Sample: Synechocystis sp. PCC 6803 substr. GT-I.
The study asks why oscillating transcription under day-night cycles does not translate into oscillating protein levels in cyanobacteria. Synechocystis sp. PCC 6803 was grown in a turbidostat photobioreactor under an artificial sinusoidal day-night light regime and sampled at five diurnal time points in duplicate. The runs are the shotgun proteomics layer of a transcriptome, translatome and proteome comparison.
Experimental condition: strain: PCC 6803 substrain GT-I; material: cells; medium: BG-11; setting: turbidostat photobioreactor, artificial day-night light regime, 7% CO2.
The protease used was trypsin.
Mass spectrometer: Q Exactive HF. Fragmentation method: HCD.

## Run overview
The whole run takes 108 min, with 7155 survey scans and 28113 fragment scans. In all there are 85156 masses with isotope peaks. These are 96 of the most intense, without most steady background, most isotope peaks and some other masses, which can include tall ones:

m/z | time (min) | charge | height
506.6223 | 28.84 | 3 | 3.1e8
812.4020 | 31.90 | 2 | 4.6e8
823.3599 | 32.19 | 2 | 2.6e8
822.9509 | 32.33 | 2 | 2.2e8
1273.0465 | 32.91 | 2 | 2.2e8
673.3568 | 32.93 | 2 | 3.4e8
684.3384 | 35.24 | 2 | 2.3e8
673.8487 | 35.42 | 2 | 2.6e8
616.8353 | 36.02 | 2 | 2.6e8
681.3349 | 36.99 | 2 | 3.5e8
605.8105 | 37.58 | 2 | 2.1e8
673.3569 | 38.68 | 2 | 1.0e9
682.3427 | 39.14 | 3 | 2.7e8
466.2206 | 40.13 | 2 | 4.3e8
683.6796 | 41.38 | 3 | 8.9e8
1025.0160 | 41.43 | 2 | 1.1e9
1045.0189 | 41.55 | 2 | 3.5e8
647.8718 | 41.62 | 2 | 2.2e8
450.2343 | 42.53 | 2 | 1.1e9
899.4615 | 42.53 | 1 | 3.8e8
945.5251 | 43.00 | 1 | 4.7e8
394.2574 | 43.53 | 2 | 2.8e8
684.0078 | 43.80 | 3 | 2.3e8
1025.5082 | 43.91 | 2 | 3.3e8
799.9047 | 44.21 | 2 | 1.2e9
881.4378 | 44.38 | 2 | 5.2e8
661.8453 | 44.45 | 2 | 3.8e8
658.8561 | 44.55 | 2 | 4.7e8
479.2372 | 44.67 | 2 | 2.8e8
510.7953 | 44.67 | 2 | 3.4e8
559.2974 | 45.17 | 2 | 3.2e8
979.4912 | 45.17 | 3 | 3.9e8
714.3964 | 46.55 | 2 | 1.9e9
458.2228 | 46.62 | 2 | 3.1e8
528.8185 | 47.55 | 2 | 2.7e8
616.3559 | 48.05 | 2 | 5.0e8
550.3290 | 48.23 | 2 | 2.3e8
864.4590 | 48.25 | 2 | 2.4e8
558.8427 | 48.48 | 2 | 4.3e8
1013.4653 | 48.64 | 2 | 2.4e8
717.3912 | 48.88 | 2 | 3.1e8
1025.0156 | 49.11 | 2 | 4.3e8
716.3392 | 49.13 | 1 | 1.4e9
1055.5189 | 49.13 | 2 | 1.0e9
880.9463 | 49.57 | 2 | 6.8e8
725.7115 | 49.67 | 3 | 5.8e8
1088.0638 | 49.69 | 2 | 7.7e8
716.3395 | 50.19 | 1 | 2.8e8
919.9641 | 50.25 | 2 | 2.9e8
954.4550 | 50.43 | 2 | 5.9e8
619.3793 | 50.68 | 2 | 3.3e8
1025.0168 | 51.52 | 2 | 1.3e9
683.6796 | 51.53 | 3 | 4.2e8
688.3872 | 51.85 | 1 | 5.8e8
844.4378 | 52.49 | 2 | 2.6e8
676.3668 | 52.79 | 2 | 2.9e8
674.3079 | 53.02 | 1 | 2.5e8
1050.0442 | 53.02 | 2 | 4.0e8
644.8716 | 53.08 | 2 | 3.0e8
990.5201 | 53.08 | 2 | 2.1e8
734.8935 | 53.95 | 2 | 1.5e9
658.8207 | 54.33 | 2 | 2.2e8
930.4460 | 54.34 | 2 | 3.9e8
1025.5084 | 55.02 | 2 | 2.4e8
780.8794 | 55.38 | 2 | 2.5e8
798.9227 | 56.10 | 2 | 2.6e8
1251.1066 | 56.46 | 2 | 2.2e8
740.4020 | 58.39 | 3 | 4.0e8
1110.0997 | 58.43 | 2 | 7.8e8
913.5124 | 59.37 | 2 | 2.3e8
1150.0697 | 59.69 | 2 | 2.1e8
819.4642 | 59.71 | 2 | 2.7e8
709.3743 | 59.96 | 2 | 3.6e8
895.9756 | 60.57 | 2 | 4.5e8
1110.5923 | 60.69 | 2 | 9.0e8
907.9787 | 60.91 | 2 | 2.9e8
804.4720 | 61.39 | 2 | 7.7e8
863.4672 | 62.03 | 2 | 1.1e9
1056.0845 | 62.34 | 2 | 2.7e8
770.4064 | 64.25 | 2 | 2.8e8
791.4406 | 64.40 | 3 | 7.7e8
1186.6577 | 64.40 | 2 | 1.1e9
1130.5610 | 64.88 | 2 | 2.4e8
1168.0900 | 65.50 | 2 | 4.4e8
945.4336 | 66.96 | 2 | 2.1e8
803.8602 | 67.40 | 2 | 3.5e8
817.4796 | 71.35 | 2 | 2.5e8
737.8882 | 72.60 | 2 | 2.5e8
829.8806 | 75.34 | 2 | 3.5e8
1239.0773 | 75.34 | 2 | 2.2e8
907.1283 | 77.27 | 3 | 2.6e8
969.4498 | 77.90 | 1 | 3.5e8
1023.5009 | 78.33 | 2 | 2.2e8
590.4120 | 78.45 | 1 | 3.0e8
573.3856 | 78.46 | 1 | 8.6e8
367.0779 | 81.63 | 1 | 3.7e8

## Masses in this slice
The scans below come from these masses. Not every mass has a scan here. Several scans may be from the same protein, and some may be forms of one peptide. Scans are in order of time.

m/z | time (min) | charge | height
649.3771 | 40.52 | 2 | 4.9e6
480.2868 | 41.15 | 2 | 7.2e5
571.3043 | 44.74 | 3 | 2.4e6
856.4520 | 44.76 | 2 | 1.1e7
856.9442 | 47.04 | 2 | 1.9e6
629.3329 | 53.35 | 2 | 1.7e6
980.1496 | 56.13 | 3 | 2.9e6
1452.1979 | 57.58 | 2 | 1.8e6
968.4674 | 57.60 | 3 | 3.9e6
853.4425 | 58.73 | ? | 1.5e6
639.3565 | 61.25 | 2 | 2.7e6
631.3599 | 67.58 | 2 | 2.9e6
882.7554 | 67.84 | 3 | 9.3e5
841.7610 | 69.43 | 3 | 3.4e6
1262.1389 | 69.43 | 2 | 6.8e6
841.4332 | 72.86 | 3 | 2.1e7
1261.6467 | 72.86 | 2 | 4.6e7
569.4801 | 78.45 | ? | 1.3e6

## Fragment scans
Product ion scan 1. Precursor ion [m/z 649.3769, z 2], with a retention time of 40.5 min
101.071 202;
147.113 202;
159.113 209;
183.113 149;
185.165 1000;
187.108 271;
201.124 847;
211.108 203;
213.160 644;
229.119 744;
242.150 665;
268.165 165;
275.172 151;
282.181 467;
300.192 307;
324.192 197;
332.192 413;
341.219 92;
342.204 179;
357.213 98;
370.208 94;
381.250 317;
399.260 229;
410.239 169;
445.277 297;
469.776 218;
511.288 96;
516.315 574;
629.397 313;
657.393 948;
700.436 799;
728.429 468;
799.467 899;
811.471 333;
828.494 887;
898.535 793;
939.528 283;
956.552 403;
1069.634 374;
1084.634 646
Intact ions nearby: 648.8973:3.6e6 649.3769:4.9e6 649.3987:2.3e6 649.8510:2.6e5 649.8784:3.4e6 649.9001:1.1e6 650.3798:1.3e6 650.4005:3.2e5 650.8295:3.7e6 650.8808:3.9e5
ID: EVLQQAIALGQK [99%]
From: Universal stress protein Sll1388 (sll1388, P74148)
Labelled peaks: y1 147.113 | y2 275.172 | y3 332.192 | y4 445.277 | y5 516.315 | y6 629.397 | y7 700.436 | y8 828.494 | y9 956.552 | y10 1069.634 | b2 229.119 | b3 342.204 | y8-NH3 811.471 | y9-NH3 939.528 | b2-H2O 211.108 | b3-H2O 324.192 | a2 201.124 | int. LQ 242.150 | int. VLQ 341.219 | int. LQQ 370.208 | imm Q 101.071
Probably co-isolated: LVSVVAAPTALQK, charge 2, m/z 648.90; its peaks: b2 213.160 | b3 300.192 | b4 399.260 | y6 657.393 | y7 728.429 | y8 799.467 | y9 898.535 | y11 1084.634

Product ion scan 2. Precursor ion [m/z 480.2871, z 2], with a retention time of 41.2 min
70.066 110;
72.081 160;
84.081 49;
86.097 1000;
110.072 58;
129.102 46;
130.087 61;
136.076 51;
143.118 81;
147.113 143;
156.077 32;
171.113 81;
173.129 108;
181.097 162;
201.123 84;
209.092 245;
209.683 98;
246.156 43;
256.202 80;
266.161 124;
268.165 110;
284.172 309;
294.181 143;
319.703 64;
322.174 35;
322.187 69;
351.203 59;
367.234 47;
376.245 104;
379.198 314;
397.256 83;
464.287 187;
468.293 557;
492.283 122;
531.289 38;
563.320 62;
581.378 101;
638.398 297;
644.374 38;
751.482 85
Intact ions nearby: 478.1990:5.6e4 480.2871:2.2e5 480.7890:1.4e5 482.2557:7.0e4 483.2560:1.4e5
ID: [Gln->pyro-Glu]-QPLGIAIHK [99%]
From: Ssr2554 protein (ssr2554, P73961)
Labelled peaks: y1 147.113 | y2 284.172 | y3 397.256 | y4 468.293 | y5 581.378 | y6 638.398 | y6++ 319.703 | y7 751.482 | y7++ 376.245 | b2 209.092 | b3 322.174 | b4 379.198 | b5 492.283 | b6 563.320 | y1-H2O 129.102 | y1-NH3 130.087 | y2-H2O 266.161 | a2 181.097 | a3 294.181 | a4 351.203 | a5 464.287 | int. LG-CO 143.118 | int. LG 171.113 | int. PLG 268.165 | int. AIH 322.187 | imm P 70.066 | imm K-NH3 84.081 | imm L/I 86.097 | imm H 110.072

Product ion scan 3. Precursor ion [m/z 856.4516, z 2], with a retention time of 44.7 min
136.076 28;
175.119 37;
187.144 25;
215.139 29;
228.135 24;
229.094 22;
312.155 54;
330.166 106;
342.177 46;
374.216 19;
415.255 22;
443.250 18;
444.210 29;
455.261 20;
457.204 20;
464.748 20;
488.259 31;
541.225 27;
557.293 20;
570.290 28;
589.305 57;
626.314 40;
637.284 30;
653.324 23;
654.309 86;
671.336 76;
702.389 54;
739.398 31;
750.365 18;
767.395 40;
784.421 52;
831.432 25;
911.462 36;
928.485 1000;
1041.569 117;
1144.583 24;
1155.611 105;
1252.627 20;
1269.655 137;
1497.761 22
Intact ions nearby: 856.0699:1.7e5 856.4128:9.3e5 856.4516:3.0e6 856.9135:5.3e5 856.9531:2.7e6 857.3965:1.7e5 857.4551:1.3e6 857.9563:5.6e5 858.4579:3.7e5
ID: ITDLNNLPELTNAQR [99%]
From: Sll1785 protein (sll1785, P73600)
Labelled peaks: y1 175.119 | y3 374.216 | y4 488.259 | y5 589.305 | y6 702.389 | y7 831.432 | y8 928.485 | y8++ 464.748 | y9 1041.569 | y10 1155.611 | y11 1269.655 | y13 1497.761 | b2 215.139 | b3 330.166 | b4 443.250 | b5 557.293 | b6 671.336 | b7 784.421 | y8-NH3 911.462 | y11-NH3 1252.627 | b3-H2O 312.155 | b6-H2O 653.324 | b6-NH3 654.309 | b7-NH3 767.395 | a2 187.144 | a4 415.255 | int. LN 228.135 | int. NN 229.094 | int. LNN 342.177 | int. TDLN 444.210 | int. LNNL 455.261 | int. DLNN 457.204 | int. PELTNA 626.314

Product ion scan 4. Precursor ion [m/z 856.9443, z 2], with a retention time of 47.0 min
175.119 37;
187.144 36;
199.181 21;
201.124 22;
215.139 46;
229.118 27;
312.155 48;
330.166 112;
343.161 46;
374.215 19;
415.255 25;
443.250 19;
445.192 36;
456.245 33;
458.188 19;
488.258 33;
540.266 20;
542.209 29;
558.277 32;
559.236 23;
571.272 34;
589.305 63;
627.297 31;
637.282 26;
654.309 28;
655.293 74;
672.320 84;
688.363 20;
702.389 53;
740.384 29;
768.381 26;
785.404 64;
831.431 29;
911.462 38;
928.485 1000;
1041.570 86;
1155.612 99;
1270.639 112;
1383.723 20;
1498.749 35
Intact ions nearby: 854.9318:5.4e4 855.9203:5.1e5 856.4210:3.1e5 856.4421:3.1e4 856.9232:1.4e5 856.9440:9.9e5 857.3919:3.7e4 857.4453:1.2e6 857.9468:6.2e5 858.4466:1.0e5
Compared with scan 3, the neutral mass is about 0.99 Da heavier. Recurring here: scan 3's y3, y4, y5, y6, y7, y8, y9 and y10. Moved by the same mass: scan 3's b5 to 558.277, b6 to 672.320, b7 to 785.404, y11 to 1270.639, y13 to 1498.749.
ID: ITDLN[Deamidated]NLPELTNAQR [99%]
From: Sll1785 protein (sll1785, P73600)
Labelled peaks: y1 175.119 | y3 374.215 | y4 488.258 | y5 589.305 | y6 702.389 | y7 831.431 | y8 928.485 | y9 1041.570 | y10 1155.612 | y11 1270.639 | y12 1383.723 | y13 1498.749 | b2 215.139 | b3 330.166 | b4 443.250 | b5 558.277 | b6 672.320 | b7 785.404 | y8-NH3 911.462 | b3-H2O 312.155 | b5-H2O 540.266 | b6-H2O 654.309 | b6-NH3 655.293 | b7-NH3 768.381 | a2 187.144 | a4 415.255 | int. DL-CO 201.124 | int. DL 229.118 | int. LN[Deamidated]N 343.161 | int. TDLN[Deamidated] 445.192 | int. LN[Deamidated]NL 456.245 | int. DLN[Deamidated]N 458.188

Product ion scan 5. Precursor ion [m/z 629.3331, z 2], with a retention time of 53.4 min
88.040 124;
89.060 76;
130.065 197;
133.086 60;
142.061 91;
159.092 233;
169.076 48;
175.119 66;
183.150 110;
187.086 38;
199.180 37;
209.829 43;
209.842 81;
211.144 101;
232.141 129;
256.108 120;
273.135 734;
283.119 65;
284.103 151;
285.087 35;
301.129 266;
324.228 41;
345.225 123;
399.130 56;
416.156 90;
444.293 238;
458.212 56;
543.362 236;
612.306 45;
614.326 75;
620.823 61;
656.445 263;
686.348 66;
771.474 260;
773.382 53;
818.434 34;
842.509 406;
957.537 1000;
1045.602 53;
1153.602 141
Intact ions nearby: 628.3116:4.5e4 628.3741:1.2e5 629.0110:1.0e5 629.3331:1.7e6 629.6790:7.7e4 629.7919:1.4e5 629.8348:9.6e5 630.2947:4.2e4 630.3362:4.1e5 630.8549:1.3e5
ID: NWDADLVVLGR [99%]
From: Universal stress protein Sll1388 (sll1388, P74148)
Labelled peaks: y1 175.119 | y2 232.141 | y3 345.225 | y4 444.293 | y5 543.362 | y6 656.445 | y7 771.474 | y8 842.509 | y9 957.537 | b2 301.129 | b3 416.156 | b2-H2O 283.119 | b2-NH3 284.103 | b3-NH3 399.130 | a2 273.135 | prec-NH3++ 620.823 | imm D 88.040 | imm W 159.092

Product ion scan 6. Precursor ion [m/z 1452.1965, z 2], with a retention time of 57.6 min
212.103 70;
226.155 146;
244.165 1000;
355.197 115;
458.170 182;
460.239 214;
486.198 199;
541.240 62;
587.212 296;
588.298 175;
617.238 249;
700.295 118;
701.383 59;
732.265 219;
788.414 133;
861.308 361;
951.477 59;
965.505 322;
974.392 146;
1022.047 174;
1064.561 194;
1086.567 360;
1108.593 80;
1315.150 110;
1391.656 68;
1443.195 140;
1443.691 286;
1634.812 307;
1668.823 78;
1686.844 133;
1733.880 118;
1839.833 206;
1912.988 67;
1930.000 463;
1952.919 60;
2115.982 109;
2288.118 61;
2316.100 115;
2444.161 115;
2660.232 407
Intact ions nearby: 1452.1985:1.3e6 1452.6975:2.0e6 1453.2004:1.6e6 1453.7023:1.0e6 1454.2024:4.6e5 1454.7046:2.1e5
ID: [Gln->pyro-Glu]-QYPNMDELPVVGGAGRGDLYSIQSEPK [99%]
From: Sll1785 protein (sll1785, P73600)
Labelled peaks: y2 244.165 | y4 460.239 | y5 588.298 | y6 701.383 | y7 788.414 | y8 951.477 | y9 1064.561 | y16 1634.812 | y17 1733.880 | y19 1930.000 | y19++ 965.505 | y20++ 1022.047 | y21++ 1086.567 | y25++ 1315.150 | b4 486.198 | b5 617.238 | b6 732.265 | b7 861.308 | b8 974.392 | b18 1839.833 | b19 1952.919 | b20 2115.982 | b22 2316.100 | b23 2444.161 | b25 2660.232 | y2-H2O 226.155 | y3-H2O 355.197 | y19-NH3 1912.988 | prec-H2O++ 1443.195 | prec-NH3++ 1443.691 | int. PN 212.103 | int. PNMD 458.170 | int. PNMDE 587.212 | int. PNMDEL 700.295

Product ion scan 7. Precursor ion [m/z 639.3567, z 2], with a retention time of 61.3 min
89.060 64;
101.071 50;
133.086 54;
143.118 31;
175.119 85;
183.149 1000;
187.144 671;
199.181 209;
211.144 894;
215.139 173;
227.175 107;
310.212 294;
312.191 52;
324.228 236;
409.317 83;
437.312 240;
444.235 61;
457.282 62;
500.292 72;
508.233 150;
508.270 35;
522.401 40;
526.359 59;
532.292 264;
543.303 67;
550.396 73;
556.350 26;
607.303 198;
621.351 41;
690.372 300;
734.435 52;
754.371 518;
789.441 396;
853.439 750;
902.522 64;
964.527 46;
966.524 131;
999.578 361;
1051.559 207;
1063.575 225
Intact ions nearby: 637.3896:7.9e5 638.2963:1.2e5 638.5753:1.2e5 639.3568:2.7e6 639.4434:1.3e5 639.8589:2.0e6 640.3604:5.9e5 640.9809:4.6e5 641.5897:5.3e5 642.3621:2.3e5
ID: TLPIVFVWM[Oxidation]R [99%]
From: Sll1785 protein (sll1785, P73600)
Labelled peaks: y1 175.119 | y3 508.233 | y4 607.303 | y5 754.371 | y6 853.439 | y7 966.524 | y8 1063.575 | y8++ 532.292 | b2 215.139 | b3 312.191 | y3-CH4SO 444.235 | y4-CH4SO 543.303 | y5-CH4SO 690.372 | y6-CH4SO 789.441 | y7-CH4SO 902.522 | y8-CH4SO 999.578 | y8-CH4SO++ 500.292 | a2 187.144 | int. PIV 310.212 | int. LPI 324.228 | int. PIVF 457.282 | int. PIVFV 556.350

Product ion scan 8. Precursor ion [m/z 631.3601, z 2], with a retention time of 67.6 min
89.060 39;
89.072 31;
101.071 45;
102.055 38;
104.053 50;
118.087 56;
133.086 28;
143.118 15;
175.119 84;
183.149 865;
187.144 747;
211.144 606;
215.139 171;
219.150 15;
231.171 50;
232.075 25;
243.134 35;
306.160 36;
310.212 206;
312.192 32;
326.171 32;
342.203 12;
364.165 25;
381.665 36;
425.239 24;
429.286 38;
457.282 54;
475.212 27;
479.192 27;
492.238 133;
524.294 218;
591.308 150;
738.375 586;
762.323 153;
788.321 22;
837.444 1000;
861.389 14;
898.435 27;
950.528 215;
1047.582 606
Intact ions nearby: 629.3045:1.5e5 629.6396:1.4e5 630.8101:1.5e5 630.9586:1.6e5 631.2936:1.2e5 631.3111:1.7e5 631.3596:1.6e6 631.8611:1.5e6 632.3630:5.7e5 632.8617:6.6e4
Against scan 7, the neutral mass is about 15.99 Da lighter. The peaks in common include that scan's b2, b3 and y1. Shifted by that mass: that scan's y3 to 492.238, y4 to 591.308, y5 to 738.375, y6 to 837.444, y7 to 950.528.
ID: TLPIVFVWMR [99%]
From: Sll1785 protein (sll1785, P73600)
Labelled peaks: y1 175.119 | y2 306.160 | y3 492.238 | y4 591.308 | y5 738.375 | y6 837.444 | y7 950.528 | y8 1047.582 | y8++ 524.294 | b2 215.139 | b3 312.192 | y3-NH3 475.212 | a2 187.144 | int. LP-CO 183.149 | int. LP 211.144 | int. PIV 310.212 | int. PIVF 457.282 | imm M 104.053
Probably co-isolated: AC[Carbamidomethyl]PLDVLEMVPWDGC[Carbamidomethyl]K, charge 3, m/z 630.62; its peaks: b2 232.075 | y3 364.165 | y4 479.192 | y6 762.323 | y7 861.389 | b8 898.435

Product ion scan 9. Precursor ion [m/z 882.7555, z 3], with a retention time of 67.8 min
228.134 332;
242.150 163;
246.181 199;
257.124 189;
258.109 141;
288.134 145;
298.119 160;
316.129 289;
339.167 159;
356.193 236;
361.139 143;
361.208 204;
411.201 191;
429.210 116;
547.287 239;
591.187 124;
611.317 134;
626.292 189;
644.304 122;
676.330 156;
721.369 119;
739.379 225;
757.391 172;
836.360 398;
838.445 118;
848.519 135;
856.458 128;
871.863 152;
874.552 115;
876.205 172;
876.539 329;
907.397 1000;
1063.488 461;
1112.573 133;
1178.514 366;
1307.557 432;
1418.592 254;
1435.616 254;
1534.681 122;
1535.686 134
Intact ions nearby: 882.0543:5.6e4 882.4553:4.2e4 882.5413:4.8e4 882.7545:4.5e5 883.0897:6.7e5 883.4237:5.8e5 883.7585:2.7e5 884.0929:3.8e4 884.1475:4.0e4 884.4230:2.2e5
ID: EWLQSIVQQVQEDGVAC[Carbamidomethyl]EWDVK [99%]
From: Universal stress protein Sll1388 (sll1388, P74148)
Labelled peaks: y2 246.181 | y3 361.208 | y4 547.287 | y5 676.330 | y6 836.360 | y7 907.397 | y9 1063.488 | y10 1178.514 | y11 1307.557 | y12 1435.616 | y13 1534.681 | b2 316.129 | b3 429.210 | b5 644.304 | b6 757.391 | b7 856.458 | b9 1112.573 | y12-NH3 1418.592 | b2-H2O 298.119 | b3-H2O 411.201 | b5-H2O 626.292 | b6-H2O 739.379 | b7-H2O 838.445 | a2 288.134 | int. VQ 228.134 | int. LQ 242.150 | int. QQ 257.124 | int. QE 258.109 | int. VQQ 356.193 | int. C[Carbamidomethyl]EWD 591.187 | y13 13C 1535.686

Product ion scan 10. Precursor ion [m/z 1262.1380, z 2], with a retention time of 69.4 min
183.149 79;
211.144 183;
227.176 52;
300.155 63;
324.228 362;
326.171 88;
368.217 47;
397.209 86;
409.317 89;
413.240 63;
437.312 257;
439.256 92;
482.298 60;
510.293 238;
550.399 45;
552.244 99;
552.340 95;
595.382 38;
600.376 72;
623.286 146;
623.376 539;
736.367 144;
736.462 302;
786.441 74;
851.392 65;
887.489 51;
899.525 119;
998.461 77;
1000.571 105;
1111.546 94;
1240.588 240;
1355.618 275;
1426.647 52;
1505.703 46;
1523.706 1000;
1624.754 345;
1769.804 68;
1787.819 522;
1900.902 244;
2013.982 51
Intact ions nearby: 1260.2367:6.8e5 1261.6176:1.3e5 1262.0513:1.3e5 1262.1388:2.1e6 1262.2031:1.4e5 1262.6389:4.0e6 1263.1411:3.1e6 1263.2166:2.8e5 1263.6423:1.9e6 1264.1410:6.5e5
ID: LADPLLIYTPAN[Deamidated]EIFDIASC[Carbamidomethyl]SAK [99%]
From: Sll1785 protein (sll1785, P73600)
Labelled peaks: y5 552.244 | y6 623.286 | y7 736.367 | y8 851.392 | y9 998.461 | y10 1111.546 | y11 1240.588 | y12 1355.618 | y13 1426.647 | y14 1523.706 | y15 1624.754 | y16 1787.819 | y17 1900.902 | y18 2013.982 | b3 300.155 | b4 397.209 | b5 510.293 | b6 623.376 | b7 736.462 | b8 899.525 | b9 1000.571 | y14-H2O 1505.703 | y16-H2O 1769.804 | a5 482.298 | a6 595.382 | int. PL-CO 183.149 | int. PL 211.144 | int. LL 227.176 | int. PLL 324.228 | int. DPL 326.171 | int. PLLI 437.312 | int. DPLL 439.256 | int. PLLIY 600.376

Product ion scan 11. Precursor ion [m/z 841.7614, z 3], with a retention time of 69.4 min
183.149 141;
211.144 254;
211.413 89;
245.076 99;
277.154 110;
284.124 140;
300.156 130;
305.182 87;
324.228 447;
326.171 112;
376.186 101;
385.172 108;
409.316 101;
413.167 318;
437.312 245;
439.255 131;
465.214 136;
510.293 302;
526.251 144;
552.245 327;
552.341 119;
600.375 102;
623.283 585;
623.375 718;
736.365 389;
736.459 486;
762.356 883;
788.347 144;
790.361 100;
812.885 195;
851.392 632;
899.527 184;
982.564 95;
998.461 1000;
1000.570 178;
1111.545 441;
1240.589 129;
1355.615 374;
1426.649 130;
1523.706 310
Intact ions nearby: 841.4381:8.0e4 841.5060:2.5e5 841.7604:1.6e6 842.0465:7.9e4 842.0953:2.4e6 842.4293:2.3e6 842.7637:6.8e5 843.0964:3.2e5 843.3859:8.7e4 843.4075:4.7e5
The same neutral mass as scan 10, at another charge and at about the same time. Recurring here: scan 10's y7, y8, y9, y10, y11, y12, y13 and y14.
ID: LADPLLIYTPAN[Deamidated]EIFDIASC[Carbamidomethyl]SAK [99%]
From: Sll1785 protein (sll1785, P73600)
Labelled peaks: y3 305.182 | y4 465.214 | y5 552.245 | y6 623.283 | y7 736.365 | y8 851.392 | y9 998.461 | y10 1111.545 | y11 1240.589 | y12 1355.615 | y13 1426.649 | y14 1523.706 | y14++ 762.356 | y15++ 812.885 | b3 300.156 | b5 510.293 | b6 623.375 | b7 736.459 | b8 899.527 | b9 1000.570 | b9-H2O 982.564 | int. PL-CO 183.149 | int. PL 211.144 | int. N[Deamidated]E 245.076 | int. IY 277.154 | int. ADP 284.124 | int. PLL 324.228 | int. DPL 326.171 | int. IFD 376.186 | int. TPAN[Deamidated] 385.172 | int. PAN[Deamidated]E 413.167 | int. PLLI 437.312 | int. DPLL 439.255 | int. PAN[Deamidated]EI 526.251 | int. PLLIY 600.375

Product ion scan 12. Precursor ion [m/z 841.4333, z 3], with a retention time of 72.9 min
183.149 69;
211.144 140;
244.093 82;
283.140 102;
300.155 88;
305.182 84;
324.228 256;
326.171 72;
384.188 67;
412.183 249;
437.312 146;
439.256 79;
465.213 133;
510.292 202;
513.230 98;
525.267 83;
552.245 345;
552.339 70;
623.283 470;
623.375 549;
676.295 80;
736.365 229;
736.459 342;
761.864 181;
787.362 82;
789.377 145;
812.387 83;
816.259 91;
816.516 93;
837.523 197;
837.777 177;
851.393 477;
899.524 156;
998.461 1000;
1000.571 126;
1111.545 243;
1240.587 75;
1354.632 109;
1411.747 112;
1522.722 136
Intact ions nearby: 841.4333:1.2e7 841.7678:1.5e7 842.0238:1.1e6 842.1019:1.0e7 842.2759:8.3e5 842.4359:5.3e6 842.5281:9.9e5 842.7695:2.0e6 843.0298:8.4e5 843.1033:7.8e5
Against scan 10, the neutral mass is about 0.98 Da lighter. Shared peaks include scan 10's b9, y5, y6, y7, y8, y9, y10 and y11. Moved by the same mass: scan 10's y12 to 1354.632, y14 to 1522.722.
ID: LADPLLIYTPANEIFDIASC[Carbamidomethyl]SAK [99%]
From: Sll1785 protein (sll1785, P73600)
Labelled peaks: y3 305.182 | y4 465.213 | y5 552.245 | y6 623.283 | y7 736.365 | y8 851.393 | y9 998.461 | y10 1111.545 | y11 1240.587 | y12 1354.632 | y14 1522.722 | y14++ 761.864 | y15++ 812.387 | b3 300.155 | b5 510.292 | b6 623.375 | b7 736.459 | b8 899.524 | b9 1000.571 | b13 1411.747 | int. PL-CO 183.149 | int. PL 211.144 | int. NE 244.093 | int. PAN 283.140 | int. PLL 324.228 | int. DPL 326.171 | int. TPAN 384.188 | int. PANE 412.183 | int. PLLI 437.312 | int. DPLL 439.256 | int. PANEI 525.267

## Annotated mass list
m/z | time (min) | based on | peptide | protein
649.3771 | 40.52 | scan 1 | EVLQQAIALGQK | sll1388
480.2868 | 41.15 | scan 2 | [Gln->pyro-Glu]-QPLGIAIHK | Ssr2554 protein (P73961)
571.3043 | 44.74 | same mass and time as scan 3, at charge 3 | ITDLNNLPELTNAQR | Sll1785 protein (P73600)
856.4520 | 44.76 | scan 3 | ITDLNNLPELTNAQR | Sll1785 protein (P73600)
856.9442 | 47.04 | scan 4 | ITDLN[Deamidated]NLPELTNAQR | Sll1785 protein (P73600)
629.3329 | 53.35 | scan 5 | NWDADLVVLGR | sll1388
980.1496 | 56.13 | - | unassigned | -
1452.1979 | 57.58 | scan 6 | [Gln->pyro-Glu]-QYPNMDELPVVGGAGRGDLYSIQSEPK | Sll1785 protein (P73600)
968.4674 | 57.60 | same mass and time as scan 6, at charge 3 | [Gln->pyro-Glu]-QYPNMDELPVVGGAGRGDLYSIQSEPK | Sll1785 protein (P73600)
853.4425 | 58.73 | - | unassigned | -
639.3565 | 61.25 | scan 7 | TLPIVFVWM[Oxidation]R | Sll1785 protein (P73600)
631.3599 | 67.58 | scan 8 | TLPIVFVWMR | Sll1785 protein (P73600)
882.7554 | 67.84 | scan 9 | EWLQSIVQQVQEDGVAC[Carbamidomethyl]EWDVK | sll1388
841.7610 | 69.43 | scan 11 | LADPLLIYTPAN[Deamidated]EIFDIASC[Carbamidomethyl]SAK | Sll1785 protein (P73600)
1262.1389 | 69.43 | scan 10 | LADPLLIYTPAN[Deamidated]EIFDIASC[Carbamidomethyl]SAK | Sll1785 protein (P73600)
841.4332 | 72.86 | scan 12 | LADPLLIYTPANEIFDIASC[Carbamidomethyl]SAK | Sll1785 protein (P73600)
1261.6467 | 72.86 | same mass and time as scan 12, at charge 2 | LADPLLIYTPANEIFDIASC[Carbamidomethyl]SAK | Sll1785 protein (P73600)
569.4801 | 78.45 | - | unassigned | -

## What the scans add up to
- Scans 1, 5 and 9: 3 peptides of Universal stress protein Sll1388 (sll1388, P74148). These scans cover residues 18-29, 78-99 and 113-123 of its 154 residues.
- Scans 3, 4, 6, 7, 8, 10, 11 and 12: 4 peptides of Sll1785 protein (sll1785, P73600). These scans cover residues 46-68, 112-138, 158-167 and 192-206 of its 268 residues.